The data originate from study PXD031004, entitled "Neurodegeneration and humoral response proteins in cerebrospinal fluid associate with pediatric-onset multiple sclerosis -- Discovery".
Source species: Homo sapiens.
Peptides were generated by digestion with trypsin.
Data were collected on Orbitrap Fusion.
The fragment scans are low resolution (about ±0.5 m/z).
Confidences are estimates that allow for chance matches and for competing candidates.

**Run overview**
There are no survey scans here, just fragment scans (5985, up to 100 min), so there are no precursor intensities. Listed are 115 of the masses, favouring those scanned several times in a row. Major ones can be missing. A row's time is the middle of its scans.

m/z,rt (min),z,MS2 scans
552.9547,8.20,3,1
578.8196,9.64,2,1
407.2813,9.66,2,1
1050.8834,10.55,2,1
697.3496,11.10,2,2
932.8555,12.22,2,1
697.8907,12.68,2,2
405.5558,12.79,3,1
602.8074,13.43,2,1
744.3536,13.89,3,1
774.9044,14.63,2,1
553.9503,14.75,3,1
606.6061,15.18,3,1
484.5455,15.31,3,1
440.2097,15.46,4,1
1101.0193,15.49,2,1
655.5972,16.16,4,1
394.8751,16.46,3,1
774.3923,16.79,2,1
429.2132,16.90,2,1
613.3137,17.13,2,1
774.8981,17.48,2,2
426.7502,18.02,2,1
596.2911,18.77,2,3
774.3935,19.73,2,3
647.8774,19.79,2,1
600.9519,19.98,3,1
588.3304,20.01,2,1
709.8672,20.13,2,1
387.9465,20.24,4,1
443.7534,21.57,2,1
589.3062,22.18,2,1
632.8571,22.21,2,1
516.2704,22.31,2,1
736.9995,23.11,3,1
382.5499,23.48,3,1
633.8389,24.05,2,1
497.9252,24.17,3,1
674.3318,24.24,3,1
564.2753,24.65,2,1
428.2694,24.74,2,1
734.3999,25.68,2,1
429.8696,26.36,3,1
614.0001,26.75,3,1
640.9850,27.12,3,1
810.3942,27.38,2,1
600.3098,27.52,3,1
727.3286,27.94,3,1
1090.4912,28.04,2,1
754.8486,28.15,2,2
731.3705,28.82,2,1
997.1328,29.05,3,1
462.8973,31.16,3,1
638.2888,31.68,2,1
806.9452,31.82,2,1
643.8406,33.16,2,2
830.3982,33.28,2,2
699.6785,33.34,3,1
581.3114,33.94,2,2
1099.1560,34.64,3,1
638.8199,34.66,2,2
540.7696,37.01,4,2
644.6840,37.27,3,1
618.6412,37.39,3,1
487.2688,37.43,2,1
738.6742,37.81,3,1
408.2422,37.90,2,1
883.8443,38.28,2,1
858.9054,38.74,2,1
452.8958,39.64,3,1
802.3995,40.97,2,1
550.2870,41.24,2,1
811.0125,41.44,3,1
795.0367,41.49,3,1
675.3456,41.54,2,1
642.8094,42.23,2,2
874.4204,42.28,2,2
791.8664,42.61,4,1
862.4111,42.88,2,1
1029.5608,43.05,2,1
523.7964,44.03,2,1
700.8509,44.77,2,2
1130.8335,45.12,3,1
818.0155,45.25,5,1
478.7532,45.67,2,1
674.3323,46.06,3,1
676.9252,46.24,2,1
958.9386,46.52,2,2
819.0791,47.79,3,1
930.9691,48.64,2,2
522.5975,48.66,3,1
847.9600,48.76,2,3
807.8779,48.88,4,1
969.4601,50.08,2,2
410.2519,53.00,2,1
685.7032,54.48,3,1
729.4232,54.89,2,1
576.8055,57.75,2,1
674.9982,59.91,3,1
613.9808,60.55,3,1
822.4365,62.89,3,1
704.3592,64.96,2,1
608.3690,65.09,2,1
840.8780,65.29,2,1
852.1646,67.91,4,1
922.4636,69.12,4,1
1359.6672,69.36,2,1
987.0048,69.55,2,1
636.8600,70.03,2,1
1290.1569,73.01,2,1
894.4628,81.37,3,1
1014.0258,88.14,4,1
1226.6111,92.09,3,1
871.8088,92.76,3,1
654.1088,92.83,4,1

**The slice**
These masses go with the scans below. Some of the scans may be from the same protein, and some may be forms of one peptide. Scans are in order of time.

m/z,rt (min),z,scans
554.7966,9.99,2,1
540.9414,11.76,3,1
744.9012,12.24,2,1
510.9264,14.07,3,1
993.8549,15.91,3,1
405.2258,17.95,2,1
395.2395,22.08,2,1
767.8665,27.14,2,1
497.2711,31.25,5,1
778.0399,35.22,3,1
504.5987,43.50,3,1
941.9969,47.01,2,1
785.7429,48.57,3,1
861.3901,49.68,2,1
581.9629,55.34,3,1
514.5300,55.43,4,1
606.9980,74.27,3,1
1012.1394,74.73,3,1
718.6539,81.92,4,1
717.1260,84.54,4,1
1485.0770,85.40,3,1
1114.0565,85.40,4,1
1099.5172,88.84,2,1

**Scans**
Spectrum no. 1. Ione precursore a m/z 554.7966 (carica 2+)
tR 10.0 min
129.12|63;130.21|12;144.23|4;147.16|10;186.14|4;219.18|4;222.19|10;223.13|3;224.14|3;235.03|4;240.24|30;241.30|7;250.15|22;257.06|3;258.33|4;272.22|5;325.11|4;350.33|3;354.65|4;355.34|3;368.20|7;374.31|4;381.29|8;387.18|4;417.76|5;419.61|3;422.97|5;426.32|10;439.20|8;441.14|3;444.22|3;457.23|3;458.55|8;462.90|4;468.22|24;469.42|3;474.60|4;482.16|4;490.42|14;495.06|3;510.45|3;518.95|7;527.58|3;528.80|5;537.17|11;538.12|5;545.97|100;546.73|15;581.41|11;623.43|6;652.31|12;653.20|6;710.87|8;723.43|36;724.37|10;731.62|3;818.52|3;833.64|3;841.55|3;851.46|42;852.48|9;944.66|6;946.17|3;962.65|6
Possible peptides:
1) EKKAALSMCK (99%)
Source protein: Prostaglandin-H2 D-isomerase (PTGDS, P41222)
Peak annotations: 129.12 y1-H2O, 147.16 y1, 240.24 b2-H2O, 250.15 y2, 368.20 b3-H2O, 381.29 y3, 426.32 y8 2+, 439.20 b4-H2O, 457.23 b4, 468.22 y4, 469.42 y4 M+1, 490.42 y9 2+, 545.97 p-H2O 2+, 581.41 y5, 623.43 b6-H2O, 652.31 y6, 653.20 y6 M+1, 723.43 y7, 724.37 y7 M+1, 841.55 b8-H2O, 851.46 y8, 852.48 y8 M+1

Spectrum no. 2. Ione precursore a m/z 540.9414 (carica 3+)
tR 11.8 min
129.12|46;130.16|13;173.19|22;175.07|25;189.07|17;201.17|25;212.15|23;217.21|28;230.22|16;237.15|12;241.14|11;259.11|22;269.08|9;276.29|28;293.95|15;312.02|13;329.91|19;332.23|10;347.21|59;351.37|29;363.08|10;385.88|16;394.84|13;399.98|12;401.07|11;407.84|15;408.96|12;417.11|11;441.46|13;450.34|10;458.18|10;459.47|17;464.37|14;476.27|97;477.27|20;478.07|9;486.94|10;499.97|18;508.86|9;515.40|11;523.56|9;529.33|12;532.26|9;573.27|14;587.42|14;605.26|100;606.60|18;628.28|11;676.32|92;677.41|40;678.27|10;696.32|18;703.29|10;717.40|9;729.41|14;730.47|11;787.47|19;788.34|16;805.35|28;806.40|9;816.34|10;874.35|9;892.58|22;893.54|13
Possible peptides:
1) VSASSPSLAVASQSDSK (40%)
2) STQGVTLTDLQEAEK as its M+1 isotope (30%)
Source protein: Glucocorticoid receptor (NR3C1, P04150), if the peptide is right
Peak annotations (top candidate): 129.12 y1-H2O, 230.22 a3, 450.34 b10 2+, 529.33 b6 or b12 2+, 729.41 b8, 892.58 y9, 893.54 y9 M+1

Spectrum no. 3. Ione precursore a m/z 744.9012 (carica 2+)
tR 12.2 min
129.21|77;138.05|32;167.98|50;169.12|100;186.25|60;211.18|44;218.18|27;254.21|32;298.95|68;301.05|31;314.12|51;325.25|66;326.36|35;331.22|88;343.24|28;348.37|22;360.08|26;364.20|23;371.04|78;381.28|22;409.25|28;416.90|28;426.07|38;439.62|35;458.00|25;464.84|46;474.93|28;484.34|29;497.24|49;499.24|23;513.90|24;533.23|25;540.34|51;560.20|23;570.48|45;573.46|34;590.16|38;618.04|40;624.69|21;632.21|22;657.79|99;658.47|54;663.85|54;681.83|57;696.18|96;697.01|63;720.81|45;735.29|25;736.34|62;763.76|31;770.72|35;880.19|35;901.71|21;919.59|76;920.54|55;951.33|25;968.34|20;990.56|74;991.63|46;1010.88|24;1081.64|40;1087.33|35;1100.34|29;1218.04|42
Possible peptides:
1) EKIQAIIDSC[+57.0215]RR (85%)
Source protein: Nucleolar protein 4 (NOL4, O94818)
Peak annotations: 331.22 y2, 343.24 a3, 499.24 b4, 560.20 y9 2+ or y4-H2O, 570.48 b5, 736.34 p-H2O 2+, 919.59 y7, 920.54 y7 M+1, 990.56 y8, 991.63 y8 M+1

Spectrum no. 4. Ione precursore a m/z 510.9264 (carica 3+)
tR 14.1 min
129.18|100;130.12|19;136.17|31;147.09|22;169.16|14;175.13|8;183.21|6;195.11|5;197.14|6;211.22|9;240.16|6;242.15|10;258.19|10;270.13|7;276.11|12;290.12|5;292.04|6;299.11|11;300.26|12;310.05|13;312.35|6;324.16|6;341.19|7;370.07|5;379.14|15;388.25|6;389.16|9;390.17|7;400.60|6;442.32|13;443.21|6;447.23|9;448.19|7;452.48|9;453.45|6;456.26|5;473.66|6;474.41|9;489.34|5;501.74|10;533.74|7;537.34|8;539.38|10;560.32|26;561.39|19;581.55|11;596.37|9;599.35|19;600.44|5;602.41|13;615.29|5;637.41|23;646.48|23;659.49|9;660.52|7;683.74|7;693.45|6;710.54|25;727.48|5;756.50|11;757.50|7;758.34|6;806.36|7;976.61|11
Possible peptides:
1) AADPTAPGSDSAVTLR as its M+2 isotope (80%)
Source protein: Calcium/manganese antiporter SLC30A10 (SLC30A10, Q6XR72), if the peptide is right
Peak annotations: 175.13 y1, 195.11 y3 2+, 240.16 b3-H2O, 258.19 b3, 270.13 y2-H2O, 341.19 b8 2+, 389.16 y3, 442.32 b10 2+, 456.26 b5, 501.74 y10 2+, 537.34 y11 2+, 596.37 a7, 646.48 y6

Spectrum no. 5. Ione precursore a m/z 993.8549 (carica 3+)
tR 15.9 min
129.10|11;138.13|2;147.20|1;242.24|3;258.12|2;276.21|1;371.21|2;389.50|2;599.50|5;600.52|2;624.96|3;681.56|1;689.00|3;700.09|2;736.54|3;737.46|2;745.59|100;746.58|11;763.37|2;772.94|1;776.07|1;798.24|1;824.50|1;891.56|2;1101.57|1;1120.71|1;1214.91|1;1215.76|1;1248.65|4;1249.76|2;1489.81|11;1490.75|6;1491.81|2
Possible peptides:
1) QQ[+0.9840]GDHVARILELEDDIQTISEKVLTK (35%)
2) Q[+0.9840]QGDHVARILELEDDIQTISEKVLTK (25%)
Source protein: Calcium-binding and coiled-coil domain-containing protein 1 (CALCOCO1, Q9P1Z2), if the peptide is right
Peak annotations (top candidate): 129.10 y1-H2O, 258.12 b2, 624.96 b11 2+, 736.54 y13-H2O 2+, 745.59 y13 2+, 1248.65 b11, 1249.76 b11 M+1, 1489.81 y13, 1490.75 b13, 1491.81 b13 M+1

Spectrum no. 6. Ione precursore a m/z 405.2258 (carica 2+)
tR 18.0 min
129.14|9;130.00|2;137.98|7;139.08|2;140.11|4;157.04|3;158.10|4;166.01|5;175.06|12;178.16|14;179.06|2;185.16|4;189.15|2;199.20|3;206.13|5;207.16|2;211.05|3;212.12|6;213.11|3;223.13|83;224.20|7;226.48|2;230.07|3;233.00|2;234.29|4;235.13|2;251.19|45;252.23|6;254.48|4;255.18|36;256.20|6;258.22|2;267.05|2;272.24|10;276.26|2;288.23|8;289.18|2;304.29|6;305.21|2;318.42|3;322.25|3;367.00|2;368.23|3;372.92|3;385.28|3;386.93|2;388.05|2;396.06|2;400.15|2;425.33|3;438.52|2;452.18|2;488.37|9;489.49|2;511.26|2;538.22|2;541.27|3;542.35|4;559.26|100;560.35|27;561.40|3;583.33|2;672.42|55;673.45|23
Possible peptides:
1) HLACLPR (99%)
Source protein: Metalloproteinase inhibitor 1 (TIMP1, P01033)
Peak annotations: 158.10 y1-NH3, 175.06 y1, 223.13 a2, 251.19 b2, 255.18 y2-NH3, 272.24 y2, 304.29 b3-H2O, 322.25 b3, 368.23 y3-NH3, 385.28 y3, 425.33 b4, 488.37 y4, 489.49 y4 M+1, 538.22 b5, 542.35 y5-NH3, 559.26 y5, 560.35 y5 M+1, 672.42 y6, 673.45 y6 M+1

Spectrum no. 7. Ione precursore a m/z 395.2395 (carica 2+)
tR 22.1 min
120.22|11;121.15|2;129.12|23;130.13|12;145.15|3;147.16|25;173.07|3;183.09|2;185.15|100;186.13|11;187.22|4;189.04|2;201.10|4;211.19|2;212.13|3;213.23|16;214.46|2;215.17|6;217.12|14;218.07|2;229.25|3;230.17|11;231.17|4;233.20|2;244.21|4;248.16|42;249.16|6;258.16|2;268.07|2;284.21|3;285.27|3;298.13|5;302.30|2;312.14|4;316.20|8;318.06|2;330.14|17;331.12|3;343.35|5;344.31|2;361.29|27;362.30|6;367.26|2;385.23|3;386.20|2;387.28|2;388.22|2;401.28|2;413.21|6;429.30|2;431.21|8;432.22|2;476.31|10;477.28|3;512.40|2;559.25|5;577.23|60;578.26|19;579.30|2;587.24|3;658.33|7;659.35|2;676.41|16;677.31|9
Possible peptides:
1) LVTDLTK (95%)
Source protein: Albumin (ALB, P02768)
Peak annotations: 129.12 y1-H2O, 147.16 y1, 185.15 a2, 213.23 b2, 230.17 y2-H2O, 248.16 y2, 343.35 y3-H2O, 361.29 y3, 362.30 y3 M+1, 401.28 a4, 429.30 b4, 476.31 y4, 477.28 y4 M+1, 559.25 y5-H2O, 577.23 y5, 578.26 y5 M+1, 658.33 y6-H2O, 676.41 y6, 677.31 y6 M+1

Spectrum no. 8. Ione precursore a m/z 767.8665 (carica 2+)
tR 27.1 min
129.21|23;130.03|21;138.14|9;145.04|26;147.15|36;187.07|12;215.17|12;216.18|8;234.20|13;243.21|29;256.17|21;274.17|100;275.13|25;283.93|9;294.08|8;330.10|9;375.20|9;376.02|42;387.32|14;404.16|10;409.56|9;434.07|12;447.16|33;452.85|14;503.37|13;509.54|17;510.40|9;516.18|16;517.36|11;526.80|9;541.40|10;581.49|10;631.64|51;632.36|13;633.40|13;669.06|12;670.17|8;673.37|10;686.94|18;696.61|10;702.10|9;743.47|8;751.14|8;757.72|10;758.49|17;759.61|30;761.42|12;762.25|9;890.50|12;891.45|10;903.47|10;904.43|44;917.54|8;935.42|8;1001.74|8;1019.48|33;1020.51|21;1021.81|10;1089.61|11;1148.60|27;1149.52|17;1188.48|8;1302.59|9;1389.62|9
Possible peptides:
1) SGELEQ[+0.9840]EEERLSK (98%)
Source protein: Chromogranin-A (CHGA, P10645)
Peak annotations: 129.21 y1-H2O, 145.04 b2, 147.15 y1, 234.20 y2, 256.17 b3-H2O, 274.17 b3, 387.32 b4, 503.37 y4, 516.18 b5, 631.64 y10 2+, 632.36 y5, 743.47 y6-H2O, 761.42 y6, 890.50 y7, 903.47 b8, 1019.48 y8, 1020.51 y8 M+1, 1148.60 y9, 1149.52 y9 M+1, 1188.48 b10

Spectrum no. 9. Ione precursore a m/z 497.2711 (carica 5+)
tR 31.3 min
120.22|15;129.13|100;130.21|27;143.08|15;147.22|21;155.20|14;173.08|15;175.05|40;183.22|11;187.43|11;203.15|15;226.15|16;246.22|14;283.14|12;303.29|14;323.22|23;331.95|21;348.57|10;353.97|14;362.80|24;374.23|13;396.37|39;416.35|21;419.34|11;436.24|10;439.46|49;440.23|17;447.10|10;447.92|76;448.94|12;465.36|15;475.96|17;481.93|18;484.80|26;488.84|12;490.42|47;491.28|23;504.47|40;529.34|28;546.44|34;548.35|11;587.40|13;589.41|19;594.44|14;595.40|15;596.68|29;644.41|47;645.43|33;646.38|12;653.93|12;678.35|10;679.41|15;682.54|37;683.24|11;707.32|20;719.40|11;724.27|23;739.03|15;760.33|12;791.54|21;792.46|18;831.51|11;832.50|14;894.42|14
Possible peptides:
1) MDTVTM[+15.9949]KALALLADLHPSVRQR (90%)
2) M[+15.9949]DTVTMKALALLADLHPSVRQR (10%)
Source protein: G-protein coupled receptor 78 (GPR78, Q96P69)
Peak annotations (top candidate): 175.05 y1, 303.29 y2, 447.10 b4, 447.92 b8 2+, 504.47 b9 2+, 894.42 b8

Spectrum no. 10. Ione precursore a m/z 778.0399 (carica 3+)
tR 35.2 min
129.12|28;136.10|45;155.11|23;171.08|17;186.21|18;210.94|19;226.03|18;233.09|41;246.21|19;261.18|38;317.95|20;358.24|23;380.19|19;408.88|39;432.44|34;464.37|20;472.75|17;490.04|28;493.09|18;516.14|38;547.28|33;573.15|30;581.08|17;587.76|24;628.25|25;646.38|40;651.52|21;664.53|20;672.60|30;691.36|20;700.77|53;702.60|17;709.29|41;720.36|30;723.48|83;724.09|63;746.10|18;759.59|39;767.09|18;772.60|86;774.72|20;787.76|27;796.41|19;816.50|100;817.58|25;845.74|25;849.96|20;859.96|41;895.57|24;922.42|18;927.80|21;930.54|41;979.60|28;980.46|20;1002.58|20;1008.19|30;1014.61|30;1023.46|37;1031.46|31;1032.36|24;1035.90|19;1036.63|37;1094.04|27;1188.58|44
Possible peptides:
1) YPGPQAEGDSEGLSQGLVDREK (99%)
Source protein: Chromogranin-A (CHGA, P10645)
Peak annotations: 129.12 y1-H2O, 136.10 immonium Y, 233.09 a2, 261.18 b2, 408.88 y7 2+, 432.44 y3, 547.28 y4, 573.15 y10 2+, 646.38 y5, 651.52 b13 2+, 672.60 y19 3+, 709.29 y13 2+, 724.09 y21 3+, 759.59 y6, 767.09 y14 2+, 787.76 b16 2+, 816.50 y7, 817.58 y7 M+1, 859.96 y16 2+, 895.57 y17 2+, 1002.58 b10, 1008.19 y19 2+, 1014.61 y9-NH3, 1031.46 y9, 1032.36 y9 M+1, 1036.63 y20 2+, 1188.58 b12

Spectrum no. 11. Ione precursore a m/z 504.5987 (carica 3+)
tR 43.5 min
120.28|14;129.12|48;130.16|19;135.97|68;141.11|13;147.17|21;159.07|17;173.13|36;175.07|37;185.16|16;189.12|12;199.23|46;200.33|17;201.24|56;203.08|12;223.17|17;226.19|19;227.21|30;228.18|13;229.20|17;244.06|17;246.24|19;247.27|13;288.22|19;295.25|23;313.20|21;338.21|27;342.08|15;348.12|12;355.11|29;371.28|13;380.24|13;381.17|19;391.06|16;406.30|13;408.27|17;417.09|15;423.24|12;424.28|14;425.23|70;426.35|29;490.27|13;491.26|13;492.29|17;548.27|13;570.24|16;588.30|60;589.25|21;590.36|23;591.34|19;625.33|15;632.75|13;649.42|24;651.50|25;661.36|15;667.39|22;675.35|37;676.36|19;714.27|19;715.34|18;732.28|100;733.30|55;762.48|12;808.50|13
Possible peptides:
1) KVSHSSGPKADSSPK (98%)
Source protein: Rho GTPase-activating protein 23 (ARHGAP23, Q9P227)
Peak annotations: 129.12 y1-H2O, 147.17 y1, 226.19 y2-H2O, 244.06 y2, 342.08 b7 2+, 490.27 b10 2+, 732.28 y7, 733.30 y7 M+1

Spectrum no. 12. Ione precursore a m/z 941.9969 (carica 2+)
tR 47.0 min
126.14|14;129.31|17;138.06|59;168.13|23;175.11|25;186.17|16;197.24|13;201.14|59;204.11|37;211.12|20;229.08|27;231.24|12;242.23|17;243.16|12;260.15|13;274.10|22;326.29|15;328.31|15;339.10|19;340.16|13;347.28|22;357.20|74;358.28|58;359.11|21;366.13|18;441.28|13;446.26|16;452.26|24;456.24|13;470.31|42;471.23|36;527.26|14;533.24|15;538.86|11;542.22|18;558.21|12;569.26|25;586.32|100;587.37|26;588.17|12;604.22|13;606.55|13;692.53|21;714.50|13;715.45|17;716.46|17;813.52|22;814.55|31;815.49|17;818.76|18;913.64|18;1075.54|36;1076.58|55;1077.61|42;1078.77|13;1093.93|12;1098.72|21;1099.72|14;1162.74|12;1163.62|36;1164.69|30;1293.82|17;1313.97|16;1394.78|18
Possible peptides:
1) RGGSLPSRHQTHGSHLR (90%)
Source protein: Basement membrane-specific heparan sulfate proteoglycan core protein (HSPG2, P98160)
Peak annotations: 175.11 y1, 186.17 a2, 197.24 b2-NH3, 538.86 b10 2+, 569.26 y5, 1076.58 b10, 1077.61 b10 M+1

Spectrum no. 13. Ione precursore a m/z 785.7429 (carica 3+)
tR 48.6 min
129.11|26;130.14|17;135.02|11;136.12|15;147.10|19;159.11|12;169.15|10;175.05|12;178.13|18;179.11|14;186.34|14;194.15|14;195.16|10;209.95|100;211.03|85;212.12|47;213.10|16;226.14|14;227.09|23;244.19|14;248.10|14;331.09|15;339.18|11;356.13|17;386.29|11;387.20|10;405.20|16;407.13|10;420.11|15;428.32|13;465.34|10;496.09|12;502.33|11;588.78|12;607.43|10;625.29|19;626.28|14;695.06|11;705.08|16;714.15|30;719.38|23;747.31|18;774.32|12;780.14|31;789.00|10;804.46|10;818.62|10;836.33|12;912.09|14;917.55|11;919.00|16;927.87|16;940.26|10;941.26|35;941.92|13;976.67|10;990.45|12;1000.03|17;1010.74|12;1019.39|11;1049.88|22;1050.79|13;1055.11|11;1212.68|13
Possible peptides:
1) EKFNHRWWGGQPLWITATK (99%)
Source protein: Autotaxin (ENPP2, Q13822)
Peak annotations: 129.11 y1-H2O, 147.10 y1, 159.11 immonium W, 248.10 y2, 405.20 b3, 420.11 y4, 465.34 y8 2+, 714.15 b11 2+, 719.38 y6, 780.14 p-H2O 3+, 912.09 b14 2+, 919.00 y15 2+, 1019.39 b16 2+, 1049.88 y17 2+

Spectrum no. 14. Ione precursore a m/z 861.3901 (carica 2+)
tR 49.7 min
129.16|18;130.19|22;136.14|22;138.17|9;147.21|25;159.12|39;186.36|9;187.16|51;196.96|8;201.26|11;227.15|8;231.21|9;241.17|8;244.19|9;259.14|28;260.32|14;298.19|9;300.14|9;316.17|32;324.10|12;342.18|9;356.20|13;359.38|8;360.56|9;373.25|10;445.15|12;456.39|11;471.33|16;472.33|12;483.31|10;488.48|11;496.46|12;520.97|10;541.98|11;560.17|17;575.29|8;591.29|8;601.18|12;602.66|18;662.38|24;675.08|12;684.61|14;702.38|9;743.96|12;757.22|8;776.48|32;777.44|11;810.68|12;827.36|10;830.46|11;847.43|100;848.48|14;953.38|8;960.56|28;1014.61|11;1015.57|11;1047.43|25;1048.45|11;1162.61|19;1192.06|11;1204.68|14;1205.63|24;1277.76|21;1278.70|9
Possible peptides:
1) DAEEDDSLANSSDLLK (99%)
Source protein: Proenkephalin-A (PENK, P01210)
Peak annotations: 129.16 y1-H2O, 130.19 y1-NH3, 147.21 y1, 159.12 a2, 187.16 b2, 298.19 b3-H2O, 316.17 b3, 356.20 y3-NH3, 373.25 y3, 445.15 b4, 471.33 y4-NH3, 488.48 y4, 560.17 b5, 575.29 y5, 662.38 y6, 675.08 b6, 776.48 y7, 777.44 y7 M+1, 830.46 y8-NH3, 847.43 y8, 848.48 y8 M+1, 960.56 y9, 1047.43 y10, 1048.45 y10 M+1, 1162.61 y11, 1277.76 y12, 1278.70 y12 M+1

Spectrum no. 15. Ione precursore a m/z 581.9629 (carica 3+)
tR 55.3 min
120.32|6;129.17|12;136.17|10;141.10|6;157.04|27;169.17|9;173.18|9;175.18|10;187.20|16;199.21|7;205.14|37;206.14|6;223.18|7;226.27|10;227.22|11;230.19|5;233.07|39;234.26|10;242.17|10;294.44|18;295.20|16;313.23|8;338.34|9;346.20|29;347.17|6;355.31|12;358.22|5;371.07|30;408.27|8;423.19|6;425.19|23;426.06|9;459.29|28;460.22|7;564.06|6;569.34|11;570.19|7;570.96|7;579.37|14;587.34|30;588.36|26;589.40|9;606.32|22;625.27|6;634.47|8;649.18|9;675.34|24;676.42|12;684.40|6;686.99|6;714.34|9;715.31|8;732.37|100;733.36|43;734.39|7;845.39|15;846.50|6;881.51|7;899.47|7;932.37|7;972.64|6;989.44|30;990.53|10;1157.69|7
Possible peptides:
1) TMLLQPAGSLGSYSYR (99%)
Source protein: Prostaglandin-H2 D-isomerase (PTGDS, P41222)
Peak annotations: 136.17 immonium Y, 157.04 y1-H2O, 175.18 y1, 205.14 a2, 230.19 b4 2+, 233.07 b2, 338.34 y2 or y5 2+, 346.20 b3, 408.27 y3-NH3, 423.19 y7 2+, 425.19 y3, 426.06 y3 M+1, 459.29 b4, 460.22 b4 M+1, 569.34 b5-H2O, 587.34 b5, 634.47 y12-H2O 2+, 675.34 y5, 676.42 y5 M+1, 684.40 b6, 714.34 y6-H2O, 732.37 y6, 733.36 y6 M+1, 845.39 y7, 846.50 y7 M+1, 881.51 b9-H2O, 899.47 b9, 932.37 y8, 989.44 y9, 990.53 y9 M+1, 1157.69 y11

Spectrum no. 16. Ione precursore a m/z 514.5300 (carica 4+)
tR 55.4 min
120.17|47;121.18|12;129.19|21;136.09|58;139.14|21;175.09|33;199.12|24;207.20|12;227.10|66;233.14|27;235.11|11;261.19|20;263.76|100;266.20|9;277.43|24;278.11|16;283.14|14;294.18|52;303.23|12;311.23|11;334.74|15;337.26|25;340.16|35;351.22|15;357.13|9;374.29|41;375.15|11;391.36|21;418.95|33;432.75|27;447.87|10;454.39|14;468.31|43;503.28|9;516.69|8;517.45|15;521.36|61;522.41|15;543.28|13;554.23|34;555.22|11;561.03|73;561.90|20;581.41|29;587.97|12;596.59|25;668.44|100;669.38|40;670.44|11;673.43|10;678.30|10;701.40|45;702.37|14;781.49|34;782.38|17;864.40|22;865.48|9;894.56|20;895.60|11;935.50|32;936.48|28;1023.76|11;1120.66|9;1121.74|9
Possible peptides:
1) RHPYFYAPELLFFAKR (99%)
Source protein: Albumin (ALB, P02768)
Peak annotations: 120.17 immonium F, 129.19 a1, 136.09 immonium Y, 175.09 y1, 261.19 y4 2+, 266.20 a2, 294.18 b2, 303.23 y2, 334.74 y5 2+, 351.22 b5 2+, 374.29 y3, 375.15 y3 M+1, 391.36 y6 2+ or b3, 432.75 b6 2+, 447.87 y7 2+, 468.31 b7 2+, 516.69 b8 2+, 521.36 y4, 522.41 y4 M+1, 554.23 b4, 555.22 b4 M+1, 561.03 y9 2+, 581.41 b9 2+, 596.59 y10 2+, 668.44 y5, 669.38 y5 M+1, 673.43 a5, 701.40 b5, 702.37 b5 M+1, 781.49 y6, 782.38 y6 M+1, 864.40 b6, 865.48 b6 M+1, 894.56 y7, 895.60 y7 M+1, 935.50 b7, 1023.76 y8, 1120.66 y9

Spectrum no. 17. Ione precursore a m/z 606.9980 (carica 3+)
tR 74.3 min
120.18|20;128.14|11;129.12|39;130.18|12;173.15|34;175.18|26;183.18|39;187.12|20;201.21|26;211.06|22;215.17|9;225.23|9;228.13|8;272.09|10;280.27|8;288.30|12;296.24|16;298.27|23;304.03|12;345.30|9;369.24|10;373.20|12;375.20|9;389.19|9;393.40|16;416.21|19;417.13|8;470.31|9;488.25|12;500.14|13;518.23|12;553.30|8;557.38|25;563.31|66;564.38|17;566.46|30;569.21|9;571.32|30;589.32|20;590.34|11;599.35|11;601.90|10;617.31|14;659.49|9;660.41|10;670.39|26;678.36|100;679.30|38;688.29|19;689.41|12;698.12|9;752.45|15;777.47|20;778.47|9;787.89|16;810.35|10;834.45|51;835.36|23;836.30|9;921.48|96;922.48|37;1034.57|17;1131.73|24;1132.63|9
Possible peptides:
1) VTLTCVAPLSGVDFQLR (99%)
Source protein: Alpha-1B-glycoprotein (A1BG, P04217)
Peak annotations: 120.18 immonium F, 173.15 a2, 175.18 y1, 183.18 b2-H2O, 201.21 b2, 288.30 y2, 296.24 b3-H2O, 389.19 y6 2+, 393.40 b8 2+, 416.21 y3, 518.23 b5, 563.31 y4, 564.38 y4 M+1, 566.46 y10 2+, 571.32 b12 2+, 589.32 a6, 599.35 b6-H2O, 601.90 y11 2+, 617.31 b6, 660.41 a7 or y5-H2O, 670.39 b7-H2O, 678.36 y5, 679.30 y5 M+1, 688.29 b7, 777.47 y6, 778.47 y6 M+1, 834.45 y7, 835.36 y7 M+1, 921.48 y8, 922.48 y8 M+1, 1034.57 y9, 1131.73 y10, 1132.63 y10 M+1

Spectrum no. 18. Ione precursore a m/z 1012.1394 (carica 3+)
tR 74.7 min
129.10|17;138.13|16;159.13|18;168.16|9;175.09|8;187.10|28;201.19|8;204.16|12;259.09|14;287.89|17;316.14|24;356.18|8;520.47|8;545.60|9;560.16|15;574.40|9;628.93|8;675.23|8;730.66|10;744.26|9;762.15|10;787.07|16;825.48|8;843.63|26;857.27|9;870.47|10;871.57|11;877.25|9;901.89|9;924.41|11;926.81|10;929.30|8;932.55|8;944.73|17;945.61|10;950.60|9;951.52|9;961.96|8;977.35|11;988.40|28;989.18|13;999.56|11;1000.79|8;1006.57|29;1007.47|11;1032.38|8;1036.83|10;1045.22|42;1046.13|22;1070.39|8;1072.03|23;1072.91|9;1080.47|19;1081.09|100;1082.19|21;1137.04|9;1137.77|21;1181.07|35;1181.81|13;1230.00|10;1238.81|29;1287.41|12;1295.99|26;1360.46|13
Compared with scan 14, this peptide measures about 1312.63 Da heavier. Recurring here: that scan's b2, b3 and b5.
Possible peptides:
1) DAEEDDSLANSSDLLKELLETGDNRER (99%)
Source protein: Proenkephalin-A (PENK, P01210)
Peak annotations: 159.13 a2, 175.09 y1, 187.10 b2, 316.14 b3, 560.16 b5, 574.40 y4, 675.23 b6 or b13 2+, 730.66 y12 2+, 744.26 b7-H2O, 762.15 b7, 787.07 y13 2+, 843.63 y14 2+ or b16-H2O 2+, 857.27 b8-H2O, 929.30 b9-NH3, 944.73 y16 2+, 988.40 y17 2+, 1045.22 y18 2+, 1080.47 y19 2+, 1137.04 y20 2+, 1181.07 y21 2+, 1295.99 y23 2+, 1360.46 y24 2+

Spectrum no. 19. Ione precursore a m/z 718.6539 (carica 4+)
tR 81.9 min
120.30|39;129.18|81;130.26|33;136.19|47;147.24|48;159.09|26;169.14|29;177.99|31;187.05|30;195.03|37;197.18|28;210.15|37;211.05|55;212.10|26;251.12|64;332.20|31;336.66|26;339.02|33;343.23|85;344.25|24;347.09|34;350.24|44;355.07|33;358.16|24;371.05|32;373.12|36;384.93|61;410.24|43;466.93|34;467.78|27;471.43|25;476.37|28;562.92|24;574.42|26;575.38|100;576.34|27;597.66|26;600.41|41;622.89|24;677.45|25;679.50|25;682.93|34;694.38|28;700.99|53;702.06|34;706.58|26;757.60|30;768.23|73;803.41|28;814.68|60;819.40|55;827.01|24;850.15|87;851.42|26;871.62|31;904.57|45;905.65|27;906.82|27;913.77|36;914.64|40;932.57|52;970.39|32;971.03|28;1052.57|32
Possible peptides:
1) HLVPGAPFLLQALVREMSGSPASGIPVK (99%)
Source protein: Complement C4-A (C4A, P0C0L4) (or a close relative)
Peak annotations: 120.30 immonium F, 147.24 y1, 251.12 b2, 332.20 b3-H2O, 336.66 b7 2+ or y7 2+, 343.23 y3, 350.24 b3, 384.93 y8 2+, 410.24 b8 2+, 466.93 b9 2+, 575.38 b6, 576.34 b6 M+1, 600.41 y6, 622.89 b12 2+, 679.50 b13 2+, 814.68 y16 2+, 819.40 b8, 850.15 y17 2+, 871.62 b16 2+, 932.57 b9, 970.39 y19 2+, 1052.57 b20 2+

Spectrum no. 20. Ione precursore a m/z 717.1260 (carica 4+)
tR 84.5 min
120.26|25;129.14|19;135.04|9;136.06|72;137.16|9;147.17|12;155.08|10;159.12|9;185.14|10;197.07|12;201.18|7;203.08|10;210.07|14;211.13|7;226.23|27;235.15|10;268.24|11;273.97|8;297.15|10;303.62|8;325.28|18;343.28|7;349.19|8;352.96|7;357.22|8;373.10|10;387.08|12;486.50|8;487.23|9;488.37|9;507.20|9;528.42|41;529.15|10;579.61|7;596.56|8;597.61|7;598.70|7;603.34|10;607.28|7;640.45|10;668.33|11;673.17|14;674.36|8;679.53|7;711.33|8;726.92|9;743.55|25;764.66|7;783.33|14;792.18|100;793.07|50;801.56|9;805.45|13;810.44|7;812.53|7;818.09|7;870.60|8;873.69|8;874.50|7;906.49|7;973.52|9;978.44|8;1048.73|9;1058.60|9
Possible peptides:
1) ATLVC[+57.0215]LISDFYPGAVTVAWKADGSPVK (90%)
Source protein: Immunoglobulin lambda-1 light chain (P0DOX8) (or a close relative)
Peak annotations: 120.26 immonium F, 129.14 y1-H2O, 136.06 immonium Y, 147.17 y1, 155.08 b2-H2O, 159.12 immonium W, 268.24 b3-H2O, 325.28 y3-H2O, 343.28 y3, 357.22 a4, 487.23 y5, 528.42 y16 3+, 579.61 y11 2+, 673.17 y7, 679.53 y13 2+, 743.55 y15 2+, 792.18 y16 2+, 801.56 y8, 873.69 y17 2+, 973.52 b9, 1058.60 y10

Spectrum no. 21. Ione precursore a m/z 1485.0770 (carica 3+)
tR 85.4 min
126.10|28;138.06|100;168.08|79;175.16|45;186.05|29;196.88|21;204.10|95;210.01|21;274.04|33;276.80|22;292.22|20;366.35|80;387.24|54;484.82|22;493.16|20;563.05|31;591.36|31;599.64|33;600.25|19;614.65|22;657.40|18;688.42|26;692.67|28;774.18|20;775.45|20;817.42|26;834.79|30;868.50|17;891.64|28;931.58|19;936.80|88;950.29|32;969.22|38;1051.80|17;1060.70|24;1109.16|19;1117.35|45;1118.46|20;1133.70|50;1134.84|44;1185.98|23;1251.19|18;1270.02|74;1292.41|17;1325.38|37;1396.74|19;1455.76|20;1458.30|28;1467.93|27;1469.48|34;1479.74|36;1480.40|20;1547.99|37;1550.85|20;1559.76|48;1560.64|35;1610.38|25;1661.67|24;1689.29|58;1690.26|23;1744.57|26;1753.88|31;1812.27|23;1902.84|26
Possible peptides:
1) AGFEWNEDGAGTTPSPGLQPAHLTFPLDYHLNQPFIFVLR (90%)
Source protein: Pigment epithelium-derived factor (SERPINF1, P36955)
Peak annotations: 175.16 y1, 387.24 y3, 591.36 b5, 688.42 b6-NH3, 692.67 y11 2+, 774.18 y12 2+, 817.42 b7-NH3, 891.64 y7, 936.80 y15 2+, 1060.70 y17 2+, 1133.70 y9, 1134.84 y9 M+1, 1185.98 y19 2+, 1270.02 y21 2+, 1396.74 b27 2+, 1458.30 y25-H2O 2+, 1559.76 y27 2+, 1661.67 y13, 1689.29 y30 2+

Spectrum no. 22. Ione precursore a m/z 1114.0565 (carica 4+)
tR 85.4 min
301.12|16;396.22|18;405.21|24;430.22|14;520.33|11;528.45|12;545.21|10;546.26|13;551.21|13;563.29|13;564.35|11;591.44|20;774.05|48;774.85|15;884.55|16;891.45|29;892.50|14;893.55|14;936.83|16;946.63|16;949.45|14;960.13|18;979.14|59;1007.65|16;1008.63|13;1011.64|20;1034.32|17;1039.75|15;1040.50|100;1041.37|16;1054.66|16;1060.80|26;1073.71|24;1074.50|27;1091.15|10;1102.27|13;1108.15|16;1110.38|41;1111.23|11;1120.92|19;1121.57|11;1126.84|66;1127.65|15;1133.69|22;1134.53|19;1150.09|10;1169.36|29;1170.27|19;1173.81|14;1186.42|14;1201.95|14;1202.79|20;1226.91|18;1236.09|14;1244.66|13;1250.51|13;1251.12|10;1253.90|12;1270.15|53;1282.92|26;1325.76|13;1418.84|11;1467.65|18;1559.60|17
The same neutral mass as scan 21, at another charge and at about the same time. Recurring here: scan 21's y7, y9, y12 2+, y17 2+, y21 2+ and y27 2+.
Possible peptides:
1) AGFEWNEDGAGTTPSPGLQPAHLTFPLDYHLNQPFIFVLR (90%)
Source protein: Pigment epithelium-derived factor (SERPINF1, P36955)
Peak annotations: 405.21 b4, 563.29 a5, 774.05 y12 2+, 891.45 y7, 892.50 y7 M+1, 949.45 b8, 1060.80 y17 2+, 1133.69 y9, 1250.51 y34 3+, 1270.15 y21 2+, 1418.84 y24 2+, 1467.65 y25 2+, 1559.60 y27 2+

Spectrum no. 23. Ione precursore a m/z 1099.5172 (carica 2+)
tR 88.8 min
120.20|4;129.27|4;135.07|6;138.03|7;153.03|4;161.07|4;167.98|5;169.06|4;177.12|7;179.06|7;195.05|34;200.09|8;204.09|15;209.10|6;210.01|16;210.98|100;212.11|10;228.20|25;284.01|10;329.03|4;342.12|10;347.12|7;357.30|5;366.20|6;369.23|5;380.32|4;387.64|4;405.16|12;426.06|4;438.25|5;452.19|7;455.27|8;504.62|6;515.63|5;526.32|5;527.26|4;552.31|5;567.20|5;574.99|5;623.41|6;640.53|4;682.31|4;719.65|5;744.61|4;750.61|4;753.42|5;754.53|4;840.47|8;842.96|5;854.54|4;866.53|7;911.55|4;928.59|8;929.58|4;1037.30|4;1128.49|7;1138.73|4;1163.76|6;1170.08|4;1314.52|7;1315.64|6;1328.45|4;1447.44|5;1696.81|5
Possible peptides:
1) NLNLGGAMIWSIDMDDFTGK (99%)
Source protein: Chitinase-3-like protein 2 (CHI3L2, Q15782)
Peak annotations: 120.20 immonium F, 200.09 a2, 204.09 y2, 210.01 b2-H2O, 210.98 b2-NH3, 228.20 b2, 342.12 b3, 438.25 b4-NH3, 452.19 y4, 455.27 b4, 552.31 b6-NH3, 567.20 y5, 623.41 b7-NH3, 682.31 y6, 753.42 b8-H2O, 866.53 b9-H2O, 928.59 y8 or y17 2+, 1128.49 y10, 1314.52 y11, 1315.64 y11 M+1

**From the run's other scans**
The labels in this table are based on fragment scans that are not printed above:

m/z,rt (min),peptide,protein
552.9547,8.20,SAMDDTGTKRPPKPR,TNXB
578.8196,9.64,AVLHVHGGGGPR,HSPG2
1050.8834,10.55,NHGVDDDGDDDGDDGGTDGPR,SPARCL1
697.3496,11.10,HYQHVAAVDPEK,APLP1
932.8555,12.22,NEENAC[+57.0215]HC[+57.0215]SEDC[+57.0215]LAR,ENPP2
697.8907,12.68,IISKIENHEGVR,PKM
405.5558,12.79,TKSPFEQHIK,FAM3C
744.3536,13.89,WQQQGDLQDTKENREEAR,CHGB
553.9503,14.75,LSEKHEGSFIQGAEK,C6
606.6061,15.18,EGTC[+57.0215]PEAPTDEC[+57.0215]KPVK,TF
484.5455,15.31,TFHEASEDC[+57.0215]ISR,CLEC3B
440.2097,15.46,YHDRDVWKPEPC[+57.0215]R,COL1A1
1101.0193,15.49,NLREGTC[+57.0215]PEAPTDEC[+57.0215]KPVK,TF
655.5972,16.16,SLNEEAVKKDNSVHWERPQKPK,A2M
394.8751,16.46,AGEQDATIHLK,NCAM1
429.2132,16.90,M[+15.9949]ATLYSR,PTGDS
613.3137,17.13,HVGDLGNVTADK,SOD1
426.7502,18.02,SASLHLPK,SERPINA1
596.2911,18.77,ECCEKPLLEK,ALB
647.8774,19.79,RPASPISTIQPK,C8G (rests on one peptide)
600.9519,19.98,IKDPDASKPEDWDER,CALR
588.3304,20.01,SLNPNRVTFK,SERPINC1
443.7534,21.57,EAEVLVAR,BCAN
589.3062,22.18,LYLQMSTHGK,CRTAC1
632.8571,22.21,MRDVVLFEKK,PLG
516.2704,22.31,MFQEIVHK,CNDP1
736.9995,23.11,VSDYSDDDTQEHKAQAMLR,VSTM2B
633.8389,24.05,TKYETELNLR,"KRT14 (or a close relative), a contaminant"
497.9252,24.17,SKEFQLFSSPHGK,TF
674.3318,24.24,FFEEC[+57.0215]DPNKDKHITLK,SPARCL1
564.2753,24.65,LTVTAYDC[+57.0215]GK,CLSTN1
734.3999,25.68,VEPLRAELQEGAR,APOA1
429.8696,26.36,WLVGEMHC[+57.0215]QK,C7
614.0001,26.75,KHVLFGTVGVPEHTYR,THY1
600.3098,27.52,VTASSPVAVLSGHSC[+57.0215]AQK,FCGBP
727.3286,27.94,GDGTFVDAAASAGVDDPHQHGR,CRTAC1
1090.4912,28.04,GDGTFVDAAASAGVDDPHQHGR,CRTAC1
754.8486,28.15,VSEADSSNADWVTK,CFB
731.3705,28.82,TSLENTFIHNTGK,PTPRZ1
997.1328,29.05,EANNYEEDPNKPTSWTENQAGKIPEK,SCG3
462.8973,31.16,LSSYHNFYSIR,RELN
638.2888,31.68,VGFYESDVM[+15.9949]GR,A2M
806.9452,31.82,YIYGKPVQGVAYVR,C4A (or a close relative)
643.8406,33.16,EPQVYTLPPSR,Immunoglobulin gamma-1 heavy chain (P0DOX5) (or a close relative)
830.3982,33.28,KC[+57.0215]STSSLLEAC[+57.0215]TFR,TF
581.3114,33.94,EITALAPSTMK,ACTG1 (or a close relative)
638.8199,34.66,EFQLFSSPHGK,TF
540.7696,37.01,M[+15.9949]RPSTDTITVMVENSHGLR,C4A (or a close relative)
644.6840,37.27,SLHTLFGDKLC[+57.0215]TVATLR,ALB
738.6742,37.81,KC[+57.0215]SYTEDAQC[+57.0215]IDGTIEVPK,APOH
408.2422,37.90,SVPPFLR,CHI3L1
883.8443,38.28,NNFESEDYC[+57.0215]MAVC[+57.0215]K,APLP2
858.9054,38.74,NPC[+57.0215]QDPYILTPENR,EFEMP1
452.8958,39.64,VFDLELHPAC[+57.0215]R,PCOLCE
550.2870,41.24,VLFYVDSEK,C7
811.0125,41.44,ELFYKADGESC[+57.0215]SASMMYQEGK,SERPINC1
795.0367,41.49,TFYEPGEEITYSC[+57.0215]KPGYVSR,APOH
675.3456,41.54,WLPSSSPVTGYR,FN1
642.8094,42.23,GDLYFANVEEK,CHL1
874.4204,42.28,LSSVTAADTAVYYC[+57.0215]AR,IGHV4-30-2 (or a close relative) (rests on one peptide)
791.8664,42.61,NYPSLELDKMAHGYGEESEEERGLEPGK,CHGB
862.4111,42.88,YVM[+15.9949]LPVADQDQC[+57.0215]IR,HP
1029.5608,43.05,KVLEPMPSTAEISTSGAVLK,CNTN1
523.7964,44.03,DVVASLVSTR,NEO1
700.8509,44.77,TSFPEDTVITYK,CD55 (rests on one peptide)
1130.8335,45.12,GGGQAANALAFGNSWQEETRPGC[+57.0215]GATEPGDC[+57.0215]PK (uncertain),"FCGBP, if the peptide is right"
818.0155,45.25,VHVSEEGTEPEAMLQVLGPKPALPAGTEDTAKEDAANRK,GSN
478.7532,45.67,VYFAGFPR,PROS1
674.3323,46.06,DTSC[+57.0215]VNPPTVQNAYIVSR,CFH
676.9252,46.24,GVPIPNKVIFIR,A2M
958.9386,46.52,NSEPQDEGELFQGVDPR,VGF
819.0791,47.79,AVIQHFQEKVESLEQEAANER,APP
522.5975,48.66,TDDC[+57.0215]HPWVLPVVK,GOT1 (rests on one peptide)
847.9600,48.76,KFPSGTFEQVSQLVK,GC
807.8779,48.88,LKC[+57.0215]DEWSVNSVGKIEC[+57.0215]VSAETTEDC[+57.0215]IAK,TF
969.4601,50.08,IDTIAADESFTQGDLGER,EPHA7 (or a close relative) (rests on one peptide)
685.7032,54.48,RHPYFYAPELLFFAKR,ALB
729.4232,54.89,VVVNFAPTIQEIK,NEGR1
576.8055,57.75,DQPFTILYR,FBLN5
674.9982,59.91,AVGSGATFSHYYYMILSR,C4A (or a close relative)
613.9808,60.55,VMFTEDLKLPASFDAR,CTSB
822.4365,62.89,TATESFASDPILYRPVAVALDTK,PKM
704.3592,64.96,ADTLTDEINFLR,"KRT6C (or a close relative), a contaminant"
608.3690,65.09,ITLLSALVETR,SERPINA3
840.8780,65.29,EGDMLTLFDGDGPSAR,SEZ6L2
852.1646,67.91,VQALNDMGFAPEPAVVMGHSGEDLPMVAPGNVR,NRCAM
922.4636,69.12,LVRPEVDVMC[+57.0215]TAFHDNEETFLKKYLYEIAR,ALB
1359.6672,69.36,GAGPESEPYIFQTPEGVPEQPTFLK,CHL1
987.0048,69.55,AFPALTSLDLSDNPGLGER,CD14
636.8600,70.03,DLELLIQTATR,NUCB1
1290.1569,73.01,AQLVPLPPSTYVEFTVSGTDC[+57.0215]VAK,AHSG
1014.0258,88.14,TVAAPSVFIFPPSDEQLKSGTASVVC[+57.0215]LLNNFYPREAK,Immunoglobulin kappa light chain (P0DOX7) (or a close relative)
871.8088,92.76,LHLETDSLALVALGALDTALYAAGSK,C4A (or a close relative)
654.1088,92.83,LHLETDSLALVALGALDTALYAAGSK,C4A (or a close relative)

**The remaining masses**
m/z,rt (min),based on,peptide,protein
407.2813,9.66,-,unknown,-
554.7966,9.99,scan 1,EKKAALSMCK,PTGDS
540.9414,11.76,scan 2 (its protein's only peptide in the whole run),VSASSPSLAVASQSDSK (only a guess),"NR3C1, if the peptide is right (rests on one peptide)"
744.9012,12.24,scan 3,EKIQAIIDSC[+57.0215]RR,NOL4
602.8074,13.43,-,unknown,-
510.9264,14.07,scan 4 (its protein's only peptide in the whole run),AADPTAPGSDSAVTLR as its M+2 isotope (uncertain),"SLC30A10, if the peptide is right (rests on one peptide)"
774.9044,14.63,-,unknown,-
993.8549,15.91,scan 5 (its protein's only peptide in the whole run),QQ[+0.9840]GDHVARILELEDDIQTISEKVLTK (only a guess),"CALCOCO1, if the peptide is right (rests on one peptide)"
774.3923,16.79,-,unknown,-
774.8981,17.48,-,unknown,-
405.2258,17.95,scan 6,HLACLPR,TIMP1
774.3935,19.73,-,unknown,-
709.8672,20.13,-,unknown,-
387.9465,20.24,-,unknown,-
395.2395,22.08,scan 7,LVTDLTK,ALB
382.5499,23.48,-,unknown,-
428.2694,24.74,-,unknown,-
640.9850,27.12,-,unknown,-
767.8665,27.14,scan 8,SGELEQ[+0.9840]EEERLSK,CHGA
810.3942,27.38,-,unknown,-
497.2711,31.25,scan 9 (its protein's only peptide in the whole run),MDTVTM[+15.9949]KALALLADLHPSVRQR (site uncertain),GPR78 (rests on one peptide)
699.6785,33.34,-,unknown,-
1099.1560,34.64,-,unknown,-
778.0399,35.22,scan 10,YPGPQAEGDSEGLSQGLVDREK,CHGA
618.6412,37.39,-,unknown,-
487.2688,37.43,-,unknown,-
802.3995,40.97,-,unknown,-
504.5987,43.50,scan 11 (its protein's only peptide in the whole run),KVSHSSGPKADSSPK,ARHGAP23 (rests on one peptide)
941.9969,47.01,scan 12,RGGSLPSRHQTHGSHLR,HSPG2
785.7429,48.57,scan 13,EKFNHRWWGGQPLWITATK,ENPP2
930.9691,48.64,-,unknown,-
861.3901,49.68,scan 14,DAEEDDSLANSSDLLK,PENK
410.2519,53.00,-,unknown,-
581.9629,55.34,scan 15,TMLLQPAGSLGSYSYR,PTGDS
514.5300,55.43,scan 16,RHPYFYAPELLFFAKR,ALB
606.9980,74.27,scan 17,VTLTCVAPLSGVDFQLR,A1BG
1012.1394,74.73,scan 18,DAEEDDSLANSSDLLKELLETGDNRER,PENK
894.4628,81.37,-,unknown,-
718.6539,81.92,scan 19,HLVPGAPFLLQALVREMSGSPASGIPVK,C4A (or a close relative)
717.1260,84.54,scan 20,ATLVC[+57.0215]LISDFYPGAVTVAWKADGSPVK,Immunoglobulin lambda-1 light chain (P0DOX8) (or a close relative)
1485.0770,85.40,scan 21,AGFEWNEDGAGTTPSPGLQPAHLTFPLDYHLNQPFIFVLR,SERPINF1
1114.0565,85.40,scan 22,AGFEWNEDGAGTTPSPGLQPAHLTFPLDYHLNQPFIFVLR,SERPINF1
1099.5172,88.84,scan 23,NLNLGGAMIWSIDMDDFTGK,CHI3L2
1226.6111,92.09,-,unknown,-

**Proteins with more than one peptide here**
- Scans 1 and 15: 2 peptides of Prostaglandin-H2 D-isomerase (PTGDS, P41222). These scans cover residues 57-66 and 93-108 of its 190 residues.
- Scans 7 and 16: 2 peptides of Albumin (ALB, P02768). These scans cover residues 169-184 and 258-264 of its 609 residues.
- Scans 8 and 10: 2 peptides of Chromogranin-A (CHGA, P10645). These scans cover residues 194-215 and 322-334 of its 457 residues.
- Scans 14 and 18: 2 peptides of Proenkephalin-A (PENK, P01210). These scans cover residues 143-169 of its 267 residues.